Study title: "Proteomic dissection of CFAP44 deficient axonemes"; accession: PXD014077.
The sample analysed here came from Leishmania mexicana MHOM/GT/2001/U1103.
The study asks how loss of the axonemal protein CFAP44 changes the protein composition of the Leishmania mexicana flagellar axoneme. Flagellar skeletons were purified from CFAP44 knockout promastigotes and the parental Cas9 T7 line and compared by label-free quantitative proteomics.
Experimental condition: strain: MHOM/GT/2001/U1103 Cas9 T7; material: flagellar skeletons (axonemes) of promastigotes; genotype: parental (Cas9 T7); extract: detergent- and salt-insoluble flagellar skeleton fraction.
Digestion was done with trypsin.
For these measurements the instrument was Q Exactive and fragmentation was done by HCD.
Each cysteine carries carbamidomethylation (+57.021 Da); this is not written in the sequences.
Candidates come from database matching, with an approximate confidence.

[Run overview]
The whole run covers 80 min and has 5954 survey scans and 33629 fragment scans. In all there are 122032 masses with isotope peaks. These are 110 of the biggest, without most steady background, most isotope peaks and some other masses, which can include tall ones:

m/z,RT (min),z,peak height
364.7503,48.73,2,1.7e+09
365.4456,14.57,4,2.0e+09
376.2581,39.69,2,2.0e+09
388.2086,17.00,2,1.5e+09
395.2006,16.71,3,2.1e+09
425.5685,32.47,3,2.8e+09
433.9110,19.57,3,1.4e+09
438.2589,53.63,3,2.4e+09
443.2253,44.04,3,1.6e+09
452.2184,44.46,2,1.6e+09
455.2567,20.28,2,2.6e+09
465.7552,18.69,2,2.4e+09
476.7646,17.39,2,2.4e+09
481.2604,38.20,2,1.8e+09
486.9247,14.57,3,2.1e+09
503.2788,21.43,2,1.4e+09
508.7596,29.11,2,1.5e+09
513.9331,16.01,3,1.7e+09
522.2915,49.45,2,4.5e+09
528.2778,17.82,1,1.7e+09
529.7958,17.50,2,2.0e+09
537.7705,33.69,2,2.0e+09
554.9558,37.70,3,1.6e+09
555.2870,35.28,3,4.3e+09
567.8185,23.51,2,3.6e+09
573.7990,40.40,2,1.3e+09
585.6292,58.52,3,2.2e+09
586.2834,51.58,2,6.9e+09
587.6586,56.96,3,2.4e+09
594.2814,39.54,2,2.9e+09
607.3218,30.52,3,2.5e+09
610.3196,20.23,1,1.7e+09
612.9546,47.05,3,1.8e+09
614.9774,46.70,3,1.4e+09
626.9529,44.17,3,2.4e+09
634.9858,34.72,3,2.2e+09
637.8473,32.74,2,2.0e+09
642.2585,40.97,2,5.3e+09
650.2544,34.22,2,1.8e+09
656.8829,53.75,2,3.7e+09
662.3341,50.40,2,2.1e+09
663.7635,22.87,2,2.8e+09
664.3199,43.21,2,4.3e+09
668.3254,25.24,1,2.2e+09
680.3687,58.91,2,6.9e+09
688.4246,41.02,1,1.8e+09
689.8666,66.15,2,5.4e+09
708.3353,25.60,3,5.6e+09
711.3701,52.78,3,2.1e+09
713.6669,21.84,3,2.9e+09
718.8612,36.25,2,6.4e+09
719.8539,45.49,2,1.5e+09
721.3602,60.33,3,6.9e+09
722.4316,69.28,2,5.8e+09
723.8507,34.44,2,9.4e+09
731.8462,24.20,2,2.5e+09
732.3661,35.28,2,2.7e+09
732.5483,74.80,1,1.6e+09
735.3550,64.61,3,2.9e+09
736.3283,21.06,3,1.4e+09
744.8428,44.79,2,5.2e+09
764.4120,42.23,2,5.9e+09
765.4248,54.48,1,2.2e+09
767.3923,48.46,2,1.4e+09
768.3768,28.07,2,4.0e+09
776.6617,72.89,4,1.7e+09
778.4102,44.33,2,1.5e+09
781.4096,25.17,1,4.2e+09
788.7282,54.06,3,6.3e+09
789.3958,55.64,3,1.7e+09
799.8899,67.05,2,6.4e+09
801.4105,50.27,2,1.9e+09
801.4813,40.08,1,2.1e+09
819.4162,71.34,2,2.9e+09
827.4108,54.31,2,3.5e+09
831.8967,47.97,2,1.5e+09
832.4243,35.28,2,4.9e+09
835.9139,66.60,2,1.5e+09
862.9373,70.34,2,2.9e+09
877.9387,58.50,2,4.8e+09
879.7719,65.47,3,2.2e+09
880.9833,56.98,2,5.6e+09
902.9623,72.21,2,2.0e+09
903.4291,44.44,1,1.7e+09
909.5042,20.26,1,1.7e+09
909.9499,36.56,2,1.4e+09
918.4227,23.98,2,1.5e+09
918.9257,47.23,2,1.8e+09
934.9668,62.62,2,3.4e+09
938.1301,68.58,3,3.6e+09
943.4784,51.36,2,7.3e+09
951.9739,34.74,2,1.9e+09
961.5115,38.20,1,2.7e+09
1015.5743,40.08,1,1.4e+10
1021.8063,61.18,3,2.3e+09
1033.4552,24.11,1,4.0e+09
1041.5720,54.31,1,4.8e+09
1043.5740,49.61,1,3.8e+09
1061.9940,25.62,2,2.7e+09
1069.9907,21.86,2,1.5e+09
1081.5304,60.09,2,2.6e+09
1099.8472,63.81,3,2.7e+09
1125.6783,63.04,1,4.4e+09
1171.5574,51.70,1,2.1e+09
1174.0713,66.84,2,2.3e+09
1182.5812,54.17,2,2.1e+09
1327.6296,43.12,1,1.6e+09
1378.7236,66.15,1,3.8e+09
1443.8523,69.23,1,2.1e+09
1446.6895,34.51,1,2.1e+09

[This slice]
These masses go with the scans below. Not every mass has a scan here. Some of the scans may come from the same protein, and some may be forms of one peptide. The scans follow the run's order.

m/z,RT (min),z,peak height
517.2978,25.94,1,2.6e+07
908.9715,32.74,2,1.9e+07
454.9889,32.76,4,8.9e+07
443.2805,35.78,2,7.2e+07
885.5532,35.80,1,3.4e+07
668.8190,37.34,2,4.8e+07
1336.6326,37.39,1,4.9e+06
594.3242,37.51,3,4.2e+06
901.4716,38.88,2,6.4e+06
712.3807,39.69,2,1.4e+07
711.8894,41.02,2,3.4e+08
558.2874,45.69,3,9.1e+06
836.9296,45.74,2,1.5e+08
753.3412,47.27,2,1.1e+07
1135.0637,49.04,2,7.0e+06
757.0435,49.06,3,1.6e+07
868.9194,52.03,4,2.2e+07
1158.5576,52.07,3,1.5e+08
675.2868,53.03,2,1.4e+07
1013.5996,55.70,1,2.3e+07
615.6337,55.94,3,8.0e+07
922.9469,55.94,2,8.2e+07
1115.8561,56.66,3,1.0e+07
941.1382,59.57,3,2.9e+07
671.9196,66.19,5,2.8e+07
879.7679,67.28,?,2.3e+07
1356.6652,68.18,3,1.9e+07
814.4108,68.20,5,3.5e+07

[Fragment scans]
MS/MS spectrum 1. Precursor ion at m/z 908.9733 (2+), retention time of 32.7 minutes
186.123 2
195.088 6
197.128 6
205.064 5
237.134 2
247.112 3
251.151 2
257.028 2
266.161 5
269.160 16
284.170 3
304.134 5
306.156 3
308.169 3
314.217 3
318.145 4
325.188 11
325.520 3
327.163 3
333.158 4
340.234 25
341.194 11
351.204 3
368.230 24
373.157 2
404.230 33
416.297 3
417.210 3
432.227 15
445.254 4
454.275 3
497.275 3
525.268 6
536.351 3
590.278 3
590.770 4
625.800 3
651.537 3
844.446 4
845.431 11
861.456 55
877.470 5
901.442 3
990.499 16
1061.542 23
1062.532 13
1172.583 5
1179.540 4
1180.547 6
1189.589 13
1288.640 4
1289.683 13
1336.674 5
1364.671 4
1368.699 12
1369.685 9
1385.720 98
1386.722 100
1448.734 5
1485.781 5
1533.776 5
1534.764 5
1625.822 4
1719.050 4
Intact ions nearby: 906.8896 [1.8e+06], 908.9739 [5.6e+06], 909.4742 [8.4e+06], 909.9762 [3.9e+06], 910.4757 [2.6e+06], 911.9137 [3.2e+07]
Fragment matches:
m/z 186.123: b2+
m/z 269.160: b3-CH4SO+
m/z 304.134: int(GM(ox)V)
m/z 318.145: int(PGY)
m/z 325.188: int(PVQ)
m/z 333.158: b3+
m/z 368.230: b4-CH4SO+
m/z 404.230: a4+
m/z 417.210: int(PGYV)
m/z 432.227: b4+
m/z 445.254: y4+
m/z 525.268: int(PVQAE)
m/z 861.456: y8+
m/z 990.499: y9+
m/z 1061.542: y10+
m/z 1172.583: y11-NH3+
m/z 1189.589: y11+
m/z 1288.640: y12+
m/z 1368.699: y13-NH3+
m/z 1385.720: y13+
m/z 1386.722: y13+ isotope
m/z 1625.822: b16-NH3+
Ranking:
* KGM(ox)VPVQAEPGYVGVNR - 0.99
From: Flagellar radial spoke protein (LMXM_13_0430, E9AP67)

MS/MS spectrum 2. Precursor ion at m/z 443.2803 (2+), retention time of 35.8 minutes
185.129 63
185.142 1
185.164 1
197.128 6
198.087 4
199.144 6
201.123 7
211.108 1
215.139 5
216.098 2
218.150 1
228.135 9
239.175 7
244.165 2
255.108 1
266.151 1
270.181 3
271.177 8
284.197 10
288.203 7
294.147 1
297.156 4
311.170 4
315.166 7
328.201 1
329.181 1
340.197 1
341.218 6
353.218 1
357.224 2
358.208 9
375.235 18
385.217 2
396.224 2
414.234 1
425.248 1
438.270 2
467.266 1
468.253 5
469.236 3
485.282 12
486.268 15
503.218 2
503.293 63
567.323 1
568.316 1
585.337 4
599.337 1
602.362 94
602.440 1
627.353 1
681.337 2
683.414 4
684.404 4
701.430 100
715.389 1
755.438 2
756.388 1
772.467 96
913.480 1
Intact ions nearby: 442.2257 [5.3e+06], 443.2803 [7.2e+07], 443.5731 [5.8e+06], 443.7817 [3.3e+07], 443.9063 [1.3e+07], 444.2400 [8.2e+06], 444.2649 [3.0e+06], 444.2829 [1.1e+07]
Fragment matches:
m/z 185.129: b2+
m/z 198.087: int(QS-H2O)
m/z 199.144: int(VV)
m/z 201.123: int(SL)
m/z 216.098: int(QS)
m/z 228.135: int(VQ)
m/z 270.181: int(AVV)
m/z 271.177: y2-NH3+
m/z 284.197: b3+
m/z 288.203: y2+
m/z 297.156: int(VQS-H2O)
m/z 311.170: int(QSL-H2O)
m/z 315.166: int(VQS)
m/z 329.181: int(QSL)
m/z 357.224: y3-H2O+
m/z 358.208: y3-NH3+
m/z 375.235: y3+
m/z 414.234: int(VVQS)
m/z 485.282: y4-H2O+
m/z 486.268: y4-NH3+
m/z 503.293: y4+
m/z 585.337: y5-NH3+
m/z 602.362: y5+
m/z 683.414: y6-H2O+
m/z 684.404: y6-NH3+
m/z 701.430: y6+
m/z 755.438: y7-NH3+
m/z 772.467: y7+
Ranking:
* IAVVQSLR - 0.99
From: Flagellar radial spoke protein (LMXM_13_0430, E9AP67)

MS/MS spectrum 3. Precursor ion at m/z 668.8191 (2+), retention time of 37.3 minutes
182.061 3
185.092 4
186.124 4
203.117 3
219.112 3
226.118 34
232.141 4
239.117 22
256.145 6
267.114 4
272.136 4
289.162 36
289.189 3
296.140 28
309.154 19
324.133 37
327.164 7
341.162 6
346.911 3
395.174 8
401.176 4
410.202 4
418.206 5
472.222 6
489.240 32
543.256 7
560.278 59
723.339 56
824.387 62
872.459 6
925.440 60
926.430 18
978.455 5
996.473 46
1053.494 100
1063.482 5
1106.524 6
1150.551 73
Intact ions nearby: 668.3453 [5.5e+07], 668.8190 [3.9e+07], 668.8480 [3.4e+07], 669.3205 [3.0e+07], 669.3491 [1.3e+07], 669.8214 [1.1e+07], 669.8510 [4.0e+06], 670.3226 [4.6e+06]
Fragment matches:
m/z 226.118: int(PGA)
m/z 232.141: y2+
m/z 256.145: a2+
m/z 272.136: y3-NH3+
m/z 289.162: y3+
m/z 327.164: int(PGAT)
m/z 341.162: b3+
m/z 401.176: y4-NH3+
m/z 418.206: y4+
m/z 472.222: y5-NH3+
m/z 489.240: y5+
m/z 543.256: y6-NH3+
m/z 560.278: y6+
m/z 723.339: y7+
m/z 824.387: y8+
m/z 925.440: y9+
m/z 978.455: y10-H2O+
m/z 996.473: y10+
m/z 1053.494: y11+
m/z 1150.551: y12+
Ranking:
* WPGATTYAAEGGR - 0.99
From: Flagellar radial spoke protein (LMXM_13_0430, E9AP67)

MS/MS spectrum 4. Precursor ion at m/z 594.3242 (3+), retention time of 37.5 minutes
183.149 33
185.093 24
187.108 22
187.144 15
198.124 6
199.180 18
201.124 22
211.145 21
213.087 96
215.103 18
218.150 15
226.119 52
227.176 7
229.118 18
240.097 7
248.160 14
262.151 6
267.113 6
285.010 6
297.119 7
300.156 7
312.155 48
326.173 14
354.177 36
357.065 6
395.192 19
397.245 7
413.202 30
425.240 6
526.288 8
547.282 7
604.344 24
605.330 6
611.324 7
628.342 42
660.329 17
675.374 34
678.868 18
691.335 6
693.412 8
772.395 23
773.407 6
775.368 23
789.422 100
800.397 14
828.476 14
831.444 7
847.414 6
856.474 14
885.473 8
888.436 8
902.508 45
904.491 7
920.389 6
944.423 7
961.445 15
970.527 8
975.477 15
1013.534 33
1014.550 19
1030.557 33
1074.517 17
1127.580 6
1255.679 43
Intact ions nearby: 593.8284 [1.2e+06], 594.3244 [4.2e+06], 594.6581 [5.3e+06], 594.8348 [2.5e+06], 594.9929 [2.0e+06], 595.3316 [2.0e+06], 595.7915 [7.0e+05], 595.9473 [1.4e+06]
Fragment matches:
m/z 183.149: a2+
m/z 185.093: int(PD-CO)
m/z 187.108: int(DV-CO)
m/z 198.124: int(PQ-CO)
m/z 201.124: int(VT)
m/z 211.145: b2+
m/z 213.087: int(PD)
m/z 215.103: int(DV)
m/z 226.119: int(PQ)
m/z 248.160: y2+
m/z 312.155: int(PDV)
m/z 326.173: b3+
m/z 354.177: int(PQQ)
m/z 397.245: a4+
m/z 413.202: int(PDVT)
m/z 425.240: b4+
m/z 526.288: b5+
m/z 604.344: y5+
m/z 605.330: b6-H2O+
m/z 628.342: y11++
m/z 675.374: y6+
m/z 678.868: y12++
m/z 772.395: y7-NH3+
m/z 789.422: y7+
m/z 885.473: y8-NH3+
m/z 902.508: y8+
m/z 1013.534: y9-NH3+
m/z 1030.557: y9+
m/z 1255.679: y11+
Ranking:
* LPDVTPQQINAARETK - 0.99
From: Flagellar radial spoke protein (LMXM_13_0430, E9AP67)

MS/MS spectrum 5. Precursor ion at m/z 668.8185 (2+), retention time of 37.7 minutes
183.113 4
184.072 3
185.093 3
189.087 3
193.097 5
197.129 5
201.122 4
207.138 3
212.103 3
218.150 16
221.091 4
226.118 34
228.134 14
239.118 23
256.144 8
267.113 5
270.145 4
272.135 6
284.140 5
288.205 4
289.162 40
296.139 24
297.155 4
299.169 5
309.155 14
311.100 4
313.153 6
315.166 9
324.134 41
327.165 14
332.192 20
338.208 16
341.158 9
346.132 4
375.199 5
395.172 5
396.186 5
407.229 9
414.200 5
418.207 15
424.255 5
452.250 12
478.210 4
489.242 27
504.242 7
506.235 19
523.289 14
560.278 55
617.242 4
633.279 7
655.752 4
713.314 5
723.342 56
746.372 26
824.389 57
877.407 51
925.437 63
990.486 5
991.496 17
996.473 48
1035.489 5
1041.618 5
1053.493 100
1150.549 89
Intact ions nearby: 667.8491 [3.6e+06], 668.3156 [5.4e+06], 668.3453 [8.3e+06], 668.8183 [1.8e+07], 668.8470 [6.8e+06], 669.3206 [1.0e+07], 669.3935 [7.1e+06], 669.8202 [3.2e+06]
The same precursor as scan 3 and at about the same time. Recurring here: that scan's y5+, y6+, y7+, y8+, y9+, y10+, y11+ and y12+.
Fragment matches:
m/z 226.118: int(PGA)
m/z 256.144: a2+
m/z 272.135: y3-NH3+
m/z 284.140: b2+
m/z 289.162: y3+
m/z 327.165: int(PGAT)
m/z 341.158: b3+
m/z 418.207: y4+
m/z 489.242: y5+
m/z 560.278: y6+
m/z 723.342: y7+
m/z 824.389: y8+
m/z 925.437: y9+
m/z 996.473: y10+
m/z 1035.489: y11-H2O+
m/z 1053.493: y11+
m/z 1150.549: y12+
Ranking:
* WPGATTYAAEGGR - 0.99
From: Flagellar radial spoke protein (LMXM_13_0430, E9AP67)
Apparently also in the isolation window: GSNSLMLEEAER, 2+, precursor 668.32. Ions: y3+ 375.199, y4+ 504.242, y5+ 633.279, y6+ 746.372, y7+ 877.407, y8+ 990.486

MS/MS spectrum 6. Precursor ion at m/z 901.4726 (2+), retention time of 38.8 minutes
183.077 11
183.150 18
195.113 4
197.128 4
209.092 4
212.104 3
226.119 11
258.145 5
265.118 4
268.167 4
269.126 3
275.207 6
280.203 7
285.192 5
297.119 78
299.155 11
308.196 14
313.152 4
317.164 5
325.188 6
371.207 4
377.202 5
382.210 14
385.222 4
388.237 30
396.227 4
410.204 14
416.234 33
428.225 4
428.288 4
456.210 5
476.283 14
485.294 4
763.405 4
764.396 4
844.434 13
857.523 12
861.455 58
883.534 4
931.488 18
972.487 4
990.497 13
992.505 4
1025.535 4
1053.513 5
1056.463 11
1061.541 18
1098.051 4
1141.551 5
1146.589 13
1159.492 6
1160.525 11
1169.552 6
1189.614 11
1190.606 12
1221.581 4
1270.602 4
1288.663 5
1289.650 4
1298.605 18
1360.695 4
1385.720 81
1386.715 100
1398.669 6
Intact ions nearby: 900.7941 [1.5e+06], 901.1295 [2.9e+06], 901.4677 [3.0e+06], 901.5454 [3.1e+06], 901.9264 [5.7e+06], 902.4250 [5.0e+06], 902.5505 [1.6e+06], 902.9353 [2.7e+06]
Fragment matches:
m/z 299.155: b3-H2O+
m/z 317.164: b3+
m/z 325.188: int(PVQ)
m/z 371.207: y3-NH3+
m/z 388.237: y3+
m/z 396.227: int(PVQA)
m/z 416.234: b4+
m/z 428.225: y4-NH3+
m/z 764.396: y7+
m/z 844.434: y8-NH3+
m/z 861.455: y8+
m/z 972.487: y9-H2O+
m/z 990.497: y9+
m/z 1061.541: y10+
m/z 1189.614: y11+
m/z 1288.663: y12+
m/z 1385.720: y13+
m/z 1386.715: y13+ isotope
Ranking:
* KGMVPVQAEPGYVGVNR selected as M+1 - 0.99
From: Flagellar radial spoke protein (LMXM_13_0430, E9AP67)

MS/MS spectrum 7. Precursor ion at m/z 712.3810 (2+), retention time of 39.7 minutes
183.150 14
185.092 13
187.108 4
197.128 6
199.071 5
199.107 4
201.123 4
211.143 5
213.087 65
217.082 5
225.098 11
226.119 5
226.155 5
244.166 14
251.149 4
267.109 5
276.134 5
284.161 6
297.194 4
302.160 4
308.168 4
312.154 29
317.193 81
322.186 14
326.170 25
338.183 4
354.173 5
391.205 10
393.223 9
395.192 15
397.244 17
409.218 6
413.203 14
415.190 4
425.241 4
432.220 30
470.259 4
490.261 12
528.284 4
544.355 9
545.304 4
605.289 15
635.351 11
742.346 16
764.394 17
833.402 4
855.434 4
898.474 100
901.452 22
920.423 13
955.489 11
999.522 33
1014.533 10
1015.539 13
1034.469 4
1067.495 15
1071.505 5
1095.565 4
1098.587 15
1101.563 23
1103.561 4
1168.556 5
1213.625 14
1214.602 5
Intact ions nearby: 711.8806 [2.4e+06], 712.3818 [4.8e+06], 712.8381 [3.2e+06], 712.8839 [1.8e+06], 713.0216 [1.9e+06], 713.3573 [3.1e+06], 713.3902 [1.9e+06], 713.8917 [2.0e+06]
Against scan 4, this peptide measures about 357.20 Da lighter. Shared peaks include scan 4's b2+, b3+ and b4+. Moved by the same mass: scan 4's y7+ to 432.220 (y4+ here), y8+ to 545.304 (y5+ here), y11+ to 898.474 (y8+ here).
Fragment matches:
m/z 183.150: a2+
m/z 211.143: b2+
m/z 312.154: int(PDV)
m/z 317.193: y3+
m/z 326.170: b3+
m/z 397.244: a4+
m/z 413.203: int(PDVT)
m/z 415.190: y4-NH3+
m/z 425.241: b4+
m/z 432.220: y4+
m/z 545.304: y5+
m/z 898.474: y8+
m/z 999.522: y9+
m/z 1098.587: y10+
m/z 1213.625: y11+
Ranking:
* LPDVTPQQIN(deam)AAR - 0.99
From: Flagellar radial spoke protein (LMXM_13_0430, E9AP67)

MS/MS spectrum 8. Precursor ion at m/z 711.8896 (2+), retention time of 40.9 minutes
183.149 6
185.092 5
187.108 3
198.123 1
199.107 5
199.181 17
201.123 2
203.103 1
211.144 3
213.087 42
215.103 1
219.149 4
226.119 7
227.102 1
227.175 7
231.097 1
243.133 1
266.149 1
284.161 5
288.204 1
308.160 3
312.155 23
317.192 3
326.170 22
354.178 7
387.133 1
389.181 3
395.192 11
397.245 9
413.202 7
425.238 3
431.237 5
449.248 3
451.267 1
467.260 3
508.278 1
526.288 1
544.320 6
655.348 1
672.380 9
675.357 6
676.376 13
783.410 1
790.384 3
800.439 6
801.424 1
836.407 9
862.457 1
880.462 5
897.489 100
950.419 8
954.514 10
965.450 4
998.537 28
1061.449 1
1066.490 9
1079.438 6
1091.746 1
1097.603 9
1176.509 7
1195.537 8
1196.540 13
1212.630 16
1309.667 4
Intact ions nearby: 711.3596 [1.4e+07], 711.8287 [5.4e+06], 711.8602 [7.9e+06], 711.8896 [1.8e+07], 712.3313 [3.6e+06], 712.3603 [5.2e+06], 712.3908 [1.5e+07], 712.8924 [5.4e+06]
Compared with scan 7, the neutral mass is about 0.98 Da lighter. The peaks in common include scan 7's b2+, b3+, b4+ and y3+. Shifted by that mass: that scan's y4+ to 431.237, y5+ to 544.320, y8+ to 897.489, y9+ to 998.537, y10+ to 1097.603.
Fragment matches:
m/z 183.149: a2+
m/z 185.092: int(PD-CO)
m/z 187.108: int(DV-CO)
m/z 198.123: int(PQ-CO)
m/z 199.107: int(TP)
m/z 201.123: int(VT)
m/z 211.144: b2+
m/z 213.087: int(PD)
m/z 215.103: int(DV)
m/z 226.119: int(PQ)
m/z 308.160: b3-H2O+
m/z 312.155: int(PDV)
m/z 317.192: y3+
m/z 326.170: b3+
m/z 354.178: int(PQQ)
m/z 397.245: a4+
m/z 413.202: int(PDVT)
m/z 425.238: b4+
m/z 431.237: y4+
m/z 449.248: y8++
m/z 467.260: int(PQQI)
m/z 508.278: b5-H2O+
m/z 526.288: b5+
m/z 544.320: y5+
m/z 655.348: y12++
m/z 672.380: y6+
m/z 783.410: y7-NH3+
m/z 800.439: y7+
m/z 880.462: y8-NH3+
m/z 897.489: y8+
m/z 998.537: y9+
m/z 1097.603: y10+
m/z 1212.630: y11+
m/z 1309.667: y12+
Ranking:
* LPDVTPQQINAAR - 0.99
From: Flagellar radial spoke protein (LMXM_13_0430, E9AP67)

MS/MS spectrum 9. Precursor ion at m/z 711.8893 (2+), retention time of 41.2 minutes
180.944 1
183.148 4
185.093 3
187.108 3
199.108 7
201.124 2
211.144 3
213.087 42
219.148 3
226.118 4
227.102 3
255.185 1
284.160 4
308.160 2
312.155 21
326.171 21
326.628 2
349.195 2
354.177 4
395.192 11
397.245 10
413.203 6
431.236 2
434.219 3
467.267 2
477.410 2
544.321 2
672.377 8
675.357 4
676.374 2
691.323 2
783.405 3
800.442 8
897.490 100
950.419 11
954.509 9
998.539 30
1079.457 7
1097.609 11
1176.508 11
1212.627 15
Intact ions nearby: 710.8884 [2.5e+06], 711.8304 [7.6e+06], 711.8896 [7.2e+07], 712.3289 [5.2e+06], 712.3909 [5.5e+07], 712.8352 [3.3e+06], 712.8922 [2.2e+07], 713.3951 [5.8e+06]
The same precursor as scan 8 and at about the same time. Shared peaks include that scan's y4+, y5+, y6+, y7+, y8+, y9+, y10+ and y11+.
Fragment matches:
m/z 183.148: a2+
m/z 185.093: int(PD-CO)
m/z 199.108: int(TP)
m/z 201.124: int(VT)
m/z 211.144: b2+
m/z 213.087: int(PD)
m/z 226.118: int(PQ)
m/z 308.160: b3-H2O+
m/z 312.155: int(PDV)
m/z 326.171: b3+
m/z 354.177: int(PQQ)
m/z 413.203: int(PDVT)
m/z 431.236: y4+
m/z 544.321: y5+
m/z 672.377: y6+
m/z 783.405: y7-NH3+
m/z 800.442: y7+
m/z 897.490: y8+
m/z 998.539: y9+
m/z 1097.609: y10+
m/z 1212.627: y11+
Ranking:
* LPDVTPQQINAAR - 0.99
From: Flagellar radial spoke protein (LMXM_13_0430, E9AP67)

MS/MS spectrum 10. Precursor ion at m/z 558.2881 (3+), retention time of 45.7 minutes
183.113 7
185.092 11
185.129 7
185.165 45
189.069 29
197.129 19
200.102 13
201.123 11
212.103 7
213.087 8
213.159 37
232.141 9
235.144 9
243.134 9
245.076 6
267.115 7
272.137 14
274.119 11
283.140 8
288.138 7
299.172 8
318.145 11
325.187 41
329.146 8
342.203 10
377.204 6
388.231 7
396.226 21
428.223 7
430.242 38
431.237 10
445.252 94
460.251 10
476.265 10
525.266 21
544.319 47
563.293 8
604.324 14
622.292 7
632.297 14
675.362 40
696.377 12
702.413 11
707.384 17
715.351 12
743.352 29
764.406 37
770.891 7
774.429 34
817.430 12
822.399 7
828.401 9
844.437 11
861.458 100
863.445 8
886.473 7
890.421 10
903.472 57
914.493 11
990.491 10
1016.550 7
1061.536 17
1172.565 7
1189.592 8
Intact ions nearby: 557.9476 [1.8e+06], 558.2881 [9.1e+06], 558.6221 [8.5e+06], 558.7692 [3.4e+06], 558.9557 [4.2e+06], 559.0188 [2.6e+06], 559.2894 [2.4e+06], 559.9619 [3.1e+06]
Against scan 1, the neutral mass is about 144.09 Da lighter. Shared peaks include that scan's y4+, y8+, y10+ and y11+. Moved by the same mass: scan 1's b3+ to 189.069 (b2+ here), b4+ to 288.138 (b3+ here).
Fragment matches:
m/z 189.069: b2+
m/z 272.137: y2-NH3+
m/z 288.138: b3+
m/z 299.172: int(VQA)
m/z 318.145: int(PGY)
m/z 325.187: int(PVQ)
m/z 329.146: int(QAE)
m/z 388.231: y3+
m/z 396.226: int(PVQA)
m/z 428.223: y4-NH3+
m/z 431.237: y8++
m/z 445.252: y4+
m/z 525.266: int(PVQAE)
m/z 544.319: y5+
m/z 707.384: y6+
m/z 764.406: y7+
m/z 844.437: y8-NH3+
m/z 861.458: y8+
m/z 1061.536: y10+
m/z 1172.565: y11-NH3+
m/z 1189.592: y11+
Ranking:
* GMVPVQAEPGYVGVNR - 0.99
From: Flagellar radial spoke protein (LMXM_13_0430, E9AP67)

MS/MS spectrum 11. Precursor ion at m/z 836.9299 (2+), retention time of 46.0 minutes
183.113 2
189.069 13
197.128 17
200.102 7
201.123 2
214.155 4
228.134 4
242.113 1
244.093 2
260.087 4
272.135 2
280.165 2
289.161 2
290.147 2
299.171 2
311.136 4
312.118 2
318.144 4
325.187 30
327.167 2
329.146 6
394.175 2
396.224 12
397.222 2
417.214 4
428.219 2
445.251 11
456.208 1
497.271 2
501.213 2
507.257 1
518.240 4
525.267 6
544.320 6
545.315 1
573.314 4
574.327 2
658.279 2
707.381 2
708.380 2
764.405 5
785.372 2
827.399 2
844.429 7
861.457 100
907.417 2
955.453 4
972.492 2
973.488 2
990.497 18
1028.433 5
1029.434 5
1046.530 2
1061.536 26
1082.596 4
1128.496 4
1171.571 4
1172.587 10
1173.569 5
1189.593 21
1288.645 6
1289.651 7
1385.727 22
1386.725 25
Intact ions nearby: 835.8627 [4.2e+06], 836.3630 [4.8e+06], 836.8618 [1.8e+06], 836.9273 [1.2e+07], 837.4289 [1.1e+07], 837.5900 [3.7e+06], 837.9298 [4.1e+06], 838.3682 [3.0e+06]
Same neutral mass as scan 10, at another charge and at about the same time. Recurring here: that scan's b2+, y4+, y5+, y6+, y7+, y8+, y10+ and y11+.
Fragment matches:
m/z 189.069: b2+
m/z 197.128: int(VP)
m/z 200.102: int(QA)
m/z 228.134: int(VQ)
m/z 272.135: y2-NH3+
m/z 289.161: y2+
m/z 299.171: int(VQA)
m/z 311.136: int(QAE-H2O)
m/z 318.144: int(PGY)
m/z 325.187: int(PVQ)
m/z 329.146: int(QAE)
m/z 396.224: int(PVQA)
m/z 417.214: int(PGYV)
m/z 445.251: y4+
m/z 525.267: int(PVQAE)
m/z 544.320: y5+
m/z 707.381: y6+
m/z 764.405: y7+
m/z 844.429: y8-NH3+
m/z 861.457: y8+
m/z 972.492: y9-H2O+
m/z 973.488: y9-H2O+ isotope
m/z 990.497: y9+
m/z 1061.536: y10+
m/z 1189.593: y11+
m/z 1385.727: y13+
m/z 1386.725: y13+ isotope
Ranking:
* GMVPVQAEPGYVGVNR - 0.99
From: Flagellar radial spoke protein (LMXM_13_0430, E9AP67)

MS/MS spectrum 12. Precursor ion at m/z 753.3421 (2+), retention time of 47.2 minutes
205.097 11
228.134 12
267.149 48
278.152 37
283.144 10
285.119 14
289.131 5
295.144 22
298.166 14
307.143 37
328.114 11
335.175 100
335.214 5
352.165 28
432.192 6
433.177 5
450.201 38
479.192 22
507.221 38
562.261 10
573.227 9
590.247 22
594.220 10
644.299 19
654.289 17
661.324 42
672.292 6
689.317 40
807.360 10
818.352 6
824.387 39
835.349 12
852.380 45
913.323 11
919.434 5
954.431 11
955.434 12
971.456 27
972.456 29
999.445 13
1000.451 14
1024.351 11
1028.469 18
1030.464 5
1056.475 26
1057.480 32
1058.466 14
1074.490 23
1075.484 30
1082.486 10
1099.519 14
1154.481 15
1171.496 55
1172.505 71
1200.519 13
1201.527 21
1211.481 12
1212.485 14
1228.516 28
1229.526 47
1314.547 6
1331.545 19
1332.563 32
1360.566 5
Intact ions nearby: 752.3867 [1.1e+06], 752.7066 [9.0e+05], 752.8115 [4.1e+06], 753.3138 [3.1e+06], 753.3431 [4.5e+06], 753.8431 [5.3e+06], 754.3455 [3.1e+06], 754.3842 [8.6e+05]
Fragment matches:
m/z 205.097: int(FG)
m/z 278.152: y2+
m/z 335.175: y3+
m/z 432.192: y4-H2O+
m/z 433.177: y4-NH3+
m/z 450.201: y4+
m/z 507.221: y5+
m/z 573.227: b4-NH3+
m/z 590.247: b4+
m/z 654.289: y6+
m/z 661.324: a5+
m/z 672.292: b5-NH3+
m/z 689.317: b5+
m/z 824.387: a6+
m/z 835.349: b6-NH3+
m/z 852.380: b6+
m/z 971.456: a7+
m/z 972.456: a7+ isotope
m/z 999.445: b7+
m/z 1000.451: b7+ isotope
m/z 1028.469: a8+
m/z 1056.475: b8+
m/z 1057.480: b8+ isotope
m/z 1171.496: b9+
m/z 1172.505: b9+ isotope
m/z 1200.519: a10+
m/z 1211.481: b10-NH3+
m/z 1212.485: b10-NH3+ isotope
m/z 1228.516: b10+
m/z 1331.545: y11-H2O+
Ranking:
* RWSCVYFGN(deam)GMK - 0.99
From: Flagellar radial spoke protein (LMXM_13_0430, E9AP67)

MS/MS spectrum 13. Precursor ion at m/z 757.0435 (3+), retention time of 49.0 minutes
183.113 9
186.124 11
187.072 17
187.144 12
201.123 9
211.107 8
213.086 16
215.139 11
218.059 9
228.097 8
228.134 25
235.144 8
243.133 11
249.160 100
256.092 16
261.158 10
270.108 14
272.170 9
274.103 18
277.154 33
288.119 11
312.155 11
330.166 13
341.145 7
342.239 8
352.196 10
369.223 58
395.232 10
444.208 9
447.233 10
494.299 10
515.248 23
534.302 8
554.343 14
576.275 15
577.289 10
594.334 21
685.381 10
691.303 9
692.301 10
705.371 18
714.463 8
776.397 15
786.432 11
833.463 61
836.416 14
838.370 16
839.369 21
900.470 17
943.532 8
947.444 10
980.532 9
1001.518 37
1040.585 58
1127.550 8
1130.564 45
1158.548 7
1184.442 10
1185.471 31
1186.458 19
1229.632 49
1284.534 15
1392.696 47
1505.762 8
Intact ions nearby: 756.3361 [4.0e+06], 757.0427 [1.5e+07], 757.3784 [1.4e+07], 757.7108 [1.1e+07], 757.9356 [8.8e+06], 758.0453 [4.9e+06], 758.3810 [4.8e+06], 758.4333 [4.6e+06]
Fragment matches:
m/z 249.160: y4++
m/z 270.108: int(GET-H2O)
m/z 272.170: y2+
m/z 277.154: b2+
m/z 288.119: int(GET)
m/z 312.155: int(VET-H2O)
m/z 330.166: int(VET)
m/z 352.196: y3-NH3+
m/z 369.223: y3+
m/z 444.208: int(VETN)
m/z 554.343: y5+
m/z 685.381: y6+
m/z 786.432: y7+
m/z 900.470: y8+
m/z 1001.518: y9+
m/z 1130.564: y10+
m/z 1229.632: y11+
m/z 1392.696: y12+
m/z 1505.762: y13+
Ranking:
* YLEAGETLYVETNTMGKPPR - 0.99
From: Flagellar radial spoke protein (LMXM_13_0430, E9AP67)

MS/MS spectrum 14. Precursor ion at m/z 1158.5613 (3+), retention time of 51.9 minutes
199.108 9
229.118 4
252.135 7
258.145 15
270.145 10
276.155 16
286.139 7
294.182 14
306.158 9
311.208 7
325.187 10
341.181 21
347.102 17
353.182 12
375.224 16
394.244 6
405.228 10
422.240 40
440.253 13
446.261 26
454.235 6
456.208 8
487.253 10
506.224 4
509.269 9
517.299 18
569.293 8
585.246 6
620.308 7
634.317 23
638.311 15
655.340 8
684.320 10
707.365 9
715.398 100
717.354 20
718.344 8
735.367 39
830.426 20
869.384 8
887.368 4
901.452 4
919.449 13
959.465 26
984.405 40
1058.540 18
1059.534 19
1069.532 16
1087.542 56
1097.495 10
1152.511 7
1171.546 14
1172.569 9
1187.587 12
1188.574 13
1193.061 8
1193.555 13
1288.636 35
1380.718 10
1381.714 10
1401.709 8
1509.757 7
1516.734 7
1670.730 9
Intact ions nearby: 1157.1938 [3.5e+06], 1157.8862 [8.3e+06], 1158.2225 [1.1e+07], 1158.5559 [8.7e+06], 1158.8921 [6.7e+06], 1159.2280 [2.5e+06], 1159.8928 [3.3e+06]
Fragment matches:
m/z 199.108: int(TP)
m/z 229.118: int(DI)
m/z 252.135: int(PTA-H2O)
m/z 258.145: y2-H2O+
m/z 270.145: int(PTA)
m/z 276.155: y2+
m/z 286.139: int(TPS)
m/z 294.182: int(PPV)
m/z 325.187: int(PVQ)
m/z 341.181: int(PTAA)
m/z 347.102: int(CAD)
m/z 353.182: int(PSPA)
m/z 375.224: y3+
m/z 422.240: int(PPVQ)
m/z 440.253: int(PTAAV)
m/z 446.261: y4+
m/z 487.253: b5+
m/z 509.269: int(PPVQS)
m/z 517.299: y5+
m/z 569.293: int(PTAAVE)
m/z 634.317: b6+
m/z 638.311: int(PPVQSE)
m/z 715.398: y7+
m/z 717.354: b7-H2O+
m/z 718.344: b7-NH3+
m/z 735.367: b7+
m/z 830.426: y8+
m/z 919.449: b9+
m/z 959.465: y9+
m/z 1058.540: y10+
m/z 1059.534: y10+ isotope
m/z 1069.532: b11-H2O+
m/z 1087.542: b11+
m/z 1187.587: y11+
m/z 1193.061: y22++
m/z 1193.555: y22++ isotope
m/z 1288.636: y12+
m/z 1380.718: b14+
m/z 1381.714: b14+ isotope
m/z 1401.709: y13+
m/z 1516.734: y14+
Ranking:
* KTDAAFTPSPAPPVQSECADITEVEDPTAAVEK selected as M+2 - 0.85
* KTDAAFTPSPAPPVQ(deam)SECADITEVEDPTAAVEK selected as M+1 - 0.15
The 1 Da shift has two readings: isotope or deamidation.
From: Flagellar radial spoke protein (LMXM_13_0430, E9AP67)

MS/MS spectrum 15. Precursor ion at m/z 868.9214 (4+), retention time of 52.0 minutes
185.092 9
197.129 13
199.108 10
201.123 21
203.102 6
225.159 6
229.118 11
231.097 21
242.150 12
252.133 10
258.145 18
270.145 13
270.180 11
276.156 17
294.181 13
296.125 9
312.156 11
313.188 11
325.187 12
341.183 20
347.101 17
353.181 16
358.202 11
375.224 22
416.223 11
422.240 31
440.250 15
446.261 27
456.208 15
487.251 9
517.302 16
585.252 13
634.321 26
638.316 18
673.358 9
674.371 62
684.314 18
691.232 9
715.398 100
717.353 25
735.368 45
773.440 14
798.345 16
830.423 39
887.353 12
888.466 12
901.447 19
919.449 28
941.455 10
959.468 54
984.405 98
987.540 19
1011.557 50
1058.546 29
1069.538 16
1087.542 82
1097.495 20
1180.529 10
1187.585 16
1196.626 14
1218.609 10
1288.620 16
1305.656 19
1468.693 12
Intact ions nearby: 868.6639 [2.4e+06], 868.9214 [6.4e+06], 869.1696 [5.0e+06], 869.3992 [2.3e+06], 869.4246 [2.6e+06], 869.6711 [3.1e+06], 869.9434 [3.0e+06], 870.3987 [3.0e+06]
Fragment matches:
m/z 185.092: int(PS)
m/z 197.129: int(PV)
m/z 199.108: int(TP)
m/z 201.123: int(DI-CO)
m/z 203.102: int(TE-CO)
m/z 229.118: int(DI)
m/z 231.097: int(TE)
m/z 242.150: int(AAV)
m/z 252.133: int(PTA-H2O)
m/z 258.145: y2-H2O+
m/z 270.145: int(PTA)
m/z 276.156: y2+
m/z 294.181: int(PPV)
m/z 325.187: int(PVQ)
m/z 341.183: int(PTAA)
m/z 347.101: int(CAD)
m/z 353.181: int(PSPA)
m/z 358.202: y7++
m/z 375.224: y3+
m/z 422.240: int(PPVQ)
m/z 440.250: int(PTAAV)
m/z 446.261: y4+
m/z 487.251: b5+
m/z 517.302: y5+
m/z 634.321: b6+
m/z 638.316: int(PPVQSE)
m/z 715.398: y7+
m/z 717.353: b7-H2O+
m/z 735.368: b7+
m/z 830.423: y8+
m/z 901.447: b9-H2O+
m/z 919.449: b9+
m/z 941.455: y9-H2O+
m/z 959.468: y9+
m/z 1058.546: y10+
m/z 1069.538: b11-H2O+
m/z 1087.542: b11+
m/z 1187.585: y11+
m/z 1288.620: y12+
Ranking:
* KTDAAFTPSPAPPVQSECADITEVEDPTAAVEK selected as M+1 - 0.90
From: Flagellar radial spoke protein (LMXM_13_0430, E9AP67)

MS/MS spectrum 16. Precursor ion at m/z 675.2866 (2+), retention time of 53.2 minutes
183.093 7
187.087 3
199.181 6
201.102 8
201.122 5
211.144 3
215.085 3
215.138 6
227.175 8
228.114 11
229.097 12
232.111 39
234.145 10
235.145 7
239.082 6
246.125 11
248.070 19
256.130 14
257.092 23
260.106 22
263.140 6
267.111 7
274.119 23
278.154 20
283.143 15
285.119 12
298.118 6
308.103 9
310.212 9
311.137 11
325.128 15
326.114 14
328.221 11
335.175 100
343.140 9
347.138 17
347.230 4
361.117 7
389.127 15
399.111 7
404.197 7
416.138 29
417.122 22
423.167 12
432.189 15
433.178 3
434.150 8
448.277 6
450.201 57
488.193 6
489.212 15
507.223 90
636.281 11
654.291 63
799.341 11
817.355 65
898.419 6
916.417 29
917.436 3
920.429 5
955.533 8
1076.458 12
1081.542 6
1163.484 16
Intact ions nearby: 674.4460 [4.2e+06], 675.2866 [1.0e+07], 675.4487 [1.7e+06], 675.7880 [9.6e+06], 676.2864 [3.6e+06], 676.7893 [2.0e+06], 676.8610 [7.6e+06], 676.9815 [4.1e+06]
Relative to scan 12, the neutral mass is about 156.11 Da lighter. Shared peaks include scan 12's y2+, y3+, y4+, y5+ and y6+.
Fragment matches:
m/z 232.111: int(CV-CO)
m/z 235.145: int(VY-CO)
m/z 246.125: a2+
m/z 248.070: int(SC)
m/z 260.106: int(CV)
m/z 263.140: int(VY)
m/z 274.119: b2+
m/z 278.154: y2+
m/z 283.143: int(YF-CO)
m/z 311.137: int(YF)
m/z 335.175: y3+
m/z 347.138: int(SCV)
m/z 361.117: int(GN(deam)GM)
m/z 416.138: b3-H2O+
m/z 423.167: int(CVY)
m/z 432.189: y4-H2O+
m/z 433.178: y4-NH3+
m/z 434.150: b3+
m/z 450.201: y4+
m/z 507.223: y5+
m/z 654.291: y6+
m/z 817.355: y7+
m/z 916.417: y8+
m/z 1076.458: y9+
m/z 1163.484: y10+
Ranking:
* WSCVYFGN(deam)GMK - 0.99
From: Flagellar radial spoke protein (LMXM_13_0430, E9AP67)

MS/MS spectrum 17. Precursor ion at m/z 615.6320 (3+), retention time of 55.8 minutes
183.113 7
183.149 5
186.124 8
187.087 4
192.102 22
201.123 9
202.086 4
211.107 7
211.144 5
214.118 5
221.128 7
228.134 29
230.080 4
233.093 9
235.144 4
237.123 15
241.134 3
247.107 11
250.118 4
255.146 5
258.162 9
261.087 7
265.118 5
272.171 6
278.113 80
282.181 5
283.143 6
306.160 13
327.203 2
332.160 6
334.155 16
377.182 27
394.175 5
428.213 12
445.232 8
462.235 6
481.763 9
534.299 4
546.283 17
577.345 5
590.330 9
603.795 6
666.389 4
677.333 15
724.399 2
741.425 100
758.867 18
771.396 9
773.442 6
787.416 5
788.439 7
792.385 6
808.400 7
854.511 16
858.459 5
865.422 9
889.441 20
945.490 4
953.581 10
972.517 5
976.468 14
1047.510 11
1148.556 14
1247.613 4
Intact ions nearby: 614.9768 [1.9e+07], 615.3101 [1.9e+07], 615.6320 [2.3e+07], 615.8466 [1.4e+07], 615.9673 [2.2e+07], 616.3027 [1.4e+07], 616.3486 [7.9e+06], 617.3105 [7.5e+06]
Fragment matches:
m/z 237.123: a2+
m/z 247.107: b2-H2O+
m/z 265.118: b2+
m/z 394.175: b3-H2O+
m/z 462.235: y3+
m/z 590.330: y4+
m/z 792.385: y6+
m/z 889.441: y7+
m/z 976.468: y8+
m/z 1047.510: y9+
m/z 1148.556: y10+
Ranking:
* YTFWVTASPSDKWEK - 0.99
From: Flagellar radial spoke protein (LMXM_13_0430, E9AP67)

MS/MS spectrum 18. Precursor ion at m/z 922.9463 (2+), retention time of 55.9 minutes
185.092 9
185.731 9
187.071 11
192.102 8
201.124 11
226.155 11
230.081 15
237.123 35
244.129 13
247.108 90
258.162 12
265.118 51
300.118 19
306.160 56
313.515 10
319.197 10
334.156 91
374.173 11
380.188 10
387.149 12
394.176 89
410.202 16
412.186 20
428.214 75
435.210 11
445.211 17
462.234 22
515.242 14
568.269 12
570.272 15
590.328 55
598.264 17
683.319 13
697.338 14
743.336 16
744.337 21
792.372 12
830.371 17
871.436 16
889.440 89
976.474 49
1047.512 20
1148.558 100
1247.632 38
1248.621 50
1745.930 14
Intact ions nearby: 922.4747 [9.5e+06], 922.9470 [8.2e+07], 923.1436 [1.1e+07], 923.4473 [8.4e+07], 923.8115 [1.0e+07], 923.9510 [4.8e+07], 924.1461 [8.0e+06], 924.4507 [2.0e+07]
The same neutral mass as scan 17, at another charge and at about the same time. The peaks in common include that scan's b2+, y3+, y4+, y7+, y8+, y9+ and y10+.
Fragment matches:
m/z 185.092: int(SP)
m/z 201.124: int(VT)
m/z 237.123: a2+
m/z 244.129: int(DK)
m/z 247.108: b2-H2O+
m/z 265.118: b2+
m/z 300.118: int(PSD)
m/z 306.160: int(FW-CO)
m/z 334.156: int(FW)
m/z 387.149: int(SPSD)
m/z 394.176: b3-H2O+
m/z 412.186: b3+
m/z 428.214: int(PSDK)
m/z 445.211: y3-NH3+
m/z 462.234: y3+
m/z 570.272: a4+
m/z 590.328: y4+
m/z 598.264: b4+
m/z 697.338: b5+
m/z 743.336: int(PSDKWE)
m/z 871.436: y7-H2O+
m/z 889.440: y7+
m/z 976.474: y8+
m/z 1047.512: y9+
m/z 1148.558: y10+
m/z 1247.632: y11+
Ranking:
* YTFWVTASPSDKWEK - 0.99
From: Flagellar radial spoke protein (LMXM_13_0430, E9AP67)

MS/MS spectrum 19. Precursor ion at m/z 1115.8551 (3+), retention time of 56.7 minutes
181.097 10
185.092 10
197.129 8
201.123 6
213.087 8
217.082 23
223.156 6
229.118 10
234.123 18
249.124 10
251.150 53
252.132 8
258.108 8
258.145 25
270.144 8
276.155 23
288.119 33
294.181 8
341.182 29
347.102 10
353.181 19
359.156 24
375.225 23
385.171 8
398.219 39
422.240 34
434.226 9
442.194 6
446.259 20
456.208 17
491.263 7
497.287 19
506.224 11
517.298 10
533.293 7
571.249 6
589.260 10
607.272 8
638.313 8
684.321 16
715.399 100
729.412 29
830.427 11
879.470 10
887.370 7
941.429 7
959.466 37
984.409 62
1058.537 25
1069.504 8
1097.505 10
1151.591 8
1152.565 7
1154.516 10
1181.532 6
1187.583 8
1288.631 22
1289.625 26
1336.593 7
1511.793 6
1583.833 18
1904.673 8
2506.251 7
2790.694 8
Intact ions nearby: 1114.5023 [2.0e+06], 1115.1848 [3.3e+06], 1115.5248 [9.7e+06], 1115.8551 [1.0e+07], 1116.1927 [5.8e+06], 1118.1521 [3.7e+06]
Fragment matches:
m/z 217.082: b2+
m/z 252.132: int(PTA-H2O)
m/z 258.108: int(DAA)
m/z 258.145: y2-H2O+
m/z 270.144: int(PTA)
m/z 276.155: y2+
m/z 288.119: b3+
m/z 294.181: int(PPV)
m/z 341.182: int(PTAA)
m/z 347.102: int(CAD)
m/z 353.181: int(PSPA)
m/z 359.156: b4+
m/z 375.225: y3+
m/z 385.171: int(DPTA)
m/z 422.240: int(PPVQ)
m/z 446.259: y4+
m/z 506.224: b5+
m/z 517.298: y5+
m/z 589.260: b6-H2O+
m/z 607.272: b6+
m/z 638.313: int(PPVQSE)
m/z 715.399: y7+
m/z 830.427: y8+
m/z 941.429: b10-H2O+
m/z 959.466: y9+
m/z 1058.537: y10+
m/z 1187.583: y11+
m/z 1288.631: y12+
m/z 1289.625: y12+ isotope
Ranking:
* TDAAFTPSPAPPVQSECADITEVEDPTAAVEK selected as M+2 - 0.75
* TDAAFTPSPAPPVQ(deam)SECADITEVEDPTAAVEK selected as M+1 - 0.10
The 1 Da shift has two readings: isotope or deamidation.
From: Flagellar radial spoke protein (LMXM_13_0430, E9AP67)

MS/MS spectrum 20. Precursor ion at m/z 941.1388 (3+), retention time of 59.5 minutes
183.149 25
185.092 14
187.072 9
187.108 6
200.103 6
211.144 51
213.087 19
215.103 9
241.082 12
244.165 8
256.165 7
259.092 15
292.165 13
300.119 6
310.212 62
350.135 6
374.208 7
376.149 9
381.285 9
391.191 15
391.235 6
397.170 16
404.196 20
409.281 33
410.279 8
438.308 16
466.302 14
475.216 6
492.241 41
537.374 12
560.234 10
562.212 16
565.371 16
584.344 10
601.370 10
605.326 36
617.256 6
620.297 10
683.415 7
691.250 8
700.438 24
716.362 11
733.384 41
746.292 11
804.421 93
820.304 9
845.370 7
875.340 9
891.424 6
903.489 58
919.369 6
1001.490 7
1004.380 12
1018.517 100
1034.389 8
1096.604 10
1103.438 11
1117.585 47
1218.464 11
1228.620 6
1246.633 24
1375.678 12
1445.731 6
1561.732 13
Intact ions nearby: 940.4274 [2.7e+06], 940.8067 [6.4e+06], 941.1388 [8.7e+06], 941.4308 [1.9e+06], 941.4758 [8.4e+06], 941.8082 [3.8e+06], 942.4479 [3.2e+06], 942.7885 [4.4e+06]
Fragment matches:
m/z 183.149: int(PL-CO)
m/z 185.092: int(PS)
m/z 187.072: int(GE)
m/z 187.108: int(VD-CO)
m/z 200.103: int(AQ)
m/z 211.144: int(PL)
m/z 213.087: int(PD)
m/z 215.103: int(VD)
m/z 241.082: int(EE-H2O)
m/z 259.092: int(EE)
m/z 292.165: b2+
m/z 300.119: int(SPD)
m/z 310.212: int(PLV)
m/z 350.135: int(YGE)
m/z 376.149: int(PDY)
m/z 391.191: y3+
m/z 397.170: int(PSPD)
m/z 409.281: int(PLVV)
m/z 438.308: int(KPLV)
m/z 475.216: y4-NH3+
m/z 492.241: y4+
m/z 560.234: int(PSPDY)
m/z 562.212: int(PDYGE)
m/z 584.344: b5-NH3+
m/z 601.370: b5+
m/z 605.326: y5+
m/z 617.256: int(PSPDYG)
m/z 683.415: b6-NH3+
m/z 700.438: b6+
m/z 716.362: y6-NH3+
m/z 733.384: y6+
m/z 804.421: y7+
m/z 903.489: y8+
m/z 1001.490: y9-NH3+
m/z 1018.517: y9+
m/z 1096.604: b10+
m/z 1117.585: y10+
m/z 1228.620: y11-H2O+
m/z 1246.633: y11+
m/z 1375.678: y12+
m/z 1445.731: b13+
m/z 1561.732: y14+
Ranking:
* YKPLVVPSPDYGEEEVDVAQLTTDR selected as M+1 - 0.99
From: Flagellar radial spoke protein (LMXM_13_0430, E9AP67)

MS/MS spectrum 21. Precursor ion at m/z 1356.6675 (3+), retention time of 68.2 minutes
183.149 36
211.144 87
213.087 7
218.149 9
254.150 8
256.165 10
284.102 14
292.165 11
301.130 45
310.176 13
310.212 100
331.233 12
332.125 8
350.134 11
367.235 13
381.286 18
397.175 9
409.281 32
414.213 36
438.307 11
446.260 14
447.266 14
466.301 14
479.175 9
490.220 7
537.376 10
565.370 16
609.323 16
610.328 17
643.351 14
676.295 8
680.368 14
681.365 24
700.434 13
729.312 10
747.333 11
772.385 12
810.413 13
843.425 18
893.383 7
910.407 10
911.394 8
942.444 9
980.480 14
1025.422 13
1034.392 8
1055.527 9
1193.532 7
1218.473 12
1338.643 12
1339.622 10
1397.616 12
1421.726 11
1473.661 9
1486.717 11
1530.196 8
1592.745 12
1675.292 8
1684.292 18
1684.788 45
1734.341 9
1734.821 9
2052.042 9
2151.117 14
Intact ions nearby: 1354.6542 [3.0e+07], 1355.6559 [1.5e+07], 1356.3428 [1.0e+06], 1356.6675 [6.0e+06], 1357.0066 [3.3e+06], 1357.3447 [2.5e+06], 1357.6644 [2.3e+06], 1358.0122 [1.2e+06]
Fragment matches:
m/z 292.165: b2+
m/z 310.176: y2+
m/z 310.212: int(PLV)
m/z 332.125: int(YGE-H2O)
m/z 350.134: int(YGE)
m/z 397.175: int(PSPD)
m/z 409.281: int(PLVV)
m/z 438.307: int(KPLV)
m/z 479.175: int(YGEE)
m/z 643.351: y5+
m/z 700.434: b6+
m/z 772.385: y6+
m/z 810.413: y13-H2O++
m/z 843.425: y7+
m/z 980.480: y8+
m/z 1421.726: y11+
m/z 1486.717: y25++
m/z 1592.745: y27++
m/z 1684.788: y29++
m/z 1734.341: y30++
m/z 2052.042: y17+
m/z 2151.117: y18+
Ranking:
* YKPLVVPSPDYGEEEVDVAQ(deam)LTTDRWVHAEGYIYK - 0.75
From: Flagellar radial spoke protein (LMXM_13_0430, E9AP67), if the peptide is right

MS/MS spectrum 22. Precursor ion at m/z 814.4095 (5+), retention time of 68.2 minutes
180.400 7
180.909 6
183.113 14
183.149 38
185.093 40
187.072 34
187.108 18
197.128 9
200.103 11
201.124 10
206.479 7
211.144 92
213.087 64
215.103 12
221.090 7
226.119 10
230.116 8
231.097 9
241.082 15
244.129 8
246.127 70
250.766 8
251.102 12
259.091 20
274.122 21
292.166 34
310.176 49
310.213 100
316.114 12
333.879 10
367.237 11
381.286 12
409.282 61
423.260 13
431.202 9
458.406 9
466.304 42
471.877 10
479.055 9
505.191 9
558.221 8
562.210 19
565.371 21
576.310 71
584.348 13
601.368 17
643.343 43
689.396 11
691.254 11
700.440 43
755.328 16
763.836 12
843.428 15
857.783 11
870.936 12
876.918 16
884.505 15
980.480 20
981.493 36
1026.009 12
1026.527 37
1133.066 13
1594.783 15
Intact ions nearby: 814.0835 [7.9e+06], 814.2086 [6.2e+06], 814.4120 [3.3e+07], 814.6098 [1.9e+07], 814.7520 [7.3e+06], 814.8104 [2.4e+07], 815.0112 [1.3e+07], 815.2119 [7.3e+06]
Fragment matches:
m/z 292.166: b2+
m/z 310.176: y2+
m/z 310.213: int(PLV)
m/z 316.114: int(GEE)
m/z 409.282: int(PLVV)
m/z 423.260: y3+
m/z 562.210: int(PDYGE)
m/z 584.348: b5-NH3+
m/z 601.368: b5+
m/z 643.343: y5+
m/z 691.254: int(PDYGEE)
m/z 700.440: b6+
m/z 843.428: y7+
m/z 980.480: y8+
m/z 981.493: y16-H2O++
m/z 1026.009: y17++
m/z 1133.066: y19++
Ranking:
* YKPLVVPSPDYGEEEVDVAQLTTDRWVHAEGYIYK selected as M+1 - 0.90
From: Flagellar radial spoke protein (LMXM_13_0430, E9AP67)

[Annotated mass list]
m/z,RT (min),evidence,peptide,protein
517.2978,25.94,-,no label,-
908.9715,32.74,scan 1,KGM(ox)VPVQAEPGYVGVNR,Flagellar radial spoke protein (E9AP67)
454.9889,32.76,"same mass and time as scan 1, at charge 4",KGM(ox)VPVQAEPGYVGVNR,Flagellar radial spoke protein (E9AP67)
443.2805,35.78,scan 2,IAVVQSLR,Flagellar radial spoke protein (E9AP67)
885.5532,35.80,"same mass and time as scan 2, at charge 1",IAVVQSLR,Flagellar radial spoke protein (E9AP67)
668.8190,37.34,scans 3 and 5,WPGATTYAAEGGR,Flagellar radial spoke protein (E9AP67)
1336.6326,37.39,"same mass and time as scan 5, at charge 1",WPGATTYAAEGGR,Flagellar radial spoke protein (E9AP67)
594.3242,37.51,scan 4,LPDVTPQQINAARETK,Flagellar radial spoke protein (E9AP67)
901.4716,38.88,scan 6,KGMVPVQAEPGYVGVNR selected as M+1,Flagellar radial spoke protein (E9AP67)
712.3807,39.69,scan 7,LPDVTPQQIN(deam)AAR,Flagellar radial spoke protein (E9AP67)
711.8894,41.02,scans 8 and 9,LPDVTPQQINAAR,Flagellar radial spoke protein (E9AP67)
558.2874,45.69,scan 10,GMVPVQAEPGYVGVNR,Flagellar radial spoke protein (E9AP67)
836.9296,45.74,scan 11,GMVPVQAEPGYVGVNR,Flagellar radial spoke protein (E9AP67)
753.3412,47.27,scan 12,RWSCVYFGN(deam)GMK,Flagellar radial spoke protein (E9AP67)
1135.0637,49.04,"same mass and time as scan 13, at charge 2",YLEAGETLYVETNTMGKPPR,Flagellar radial spoke protein (E9AP67)
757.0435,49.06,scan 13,YLEAGETLYVETNTMGKPPR,Flagellar radial spoke protein (E9AP67)
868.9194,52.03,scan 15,KTDAAFTPSPAPPVQSECADITEVEDPTAAVEK selected as M+1,Flagellar radial spoke protein (E9AP67)
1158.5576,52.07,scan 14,KTDAAFTPSPAPPVQSECADITEVEDPTAAVEK selected as M+2,Flagellar radial spoke protein (E9AP67)
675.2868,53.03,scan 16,WSCVYFGN(deam)GMK,Flagellar radial spoke protein (E9AP67)
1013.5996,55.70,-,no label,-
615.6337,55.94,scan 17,YTFWVTASPSDKWEK,Flagellar radial spoke protein (E9AP67)
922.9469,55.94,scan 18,YTFWVTASPSDKWEK,Flagellar radial spoke protein (E9AP67)
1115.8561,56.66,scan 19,TDAAFTPSPAPPVQSECADITEVEDPTAAVEK selected as M+2 (uncertain),Flagellar radial spoke protein (E9AP67)
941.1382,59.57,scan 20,YKPLVVPSPDYGEEEVDVAQLTTDR selected as M+1,Flagellar radial spoke protein (E9AP67)
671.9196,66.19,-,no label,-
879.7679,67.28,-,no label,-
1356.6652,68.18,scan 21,YKPLVVPSPDYGEEEVDVAQ(deam)LTTDRWVHAEGYIYK (uncertain),"Flagellar radial spoke protein (E9AP67), if the peptide is right"
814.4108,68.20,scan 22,YKPLVVPSPDYGEEEVDVAQLTTDRWVHAEGYIYK selected as M+1,Flagellar radial spoke protein (E9AP67)

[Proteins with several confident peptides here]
- Scans 1, 2, 3, 4, 5, 6, 7, 8, 9, 10, 11, 12, 13, 14, 15, 16, 17, 18, 19, 20 and 22: 14 peptides of Flagellar radial spoke protein (LMXM_13_0430, E9AP67). These scans cover residues 195-214, 216-263, 335-369 and 505-570 of its 596 residues. Scan 21 may belong here too.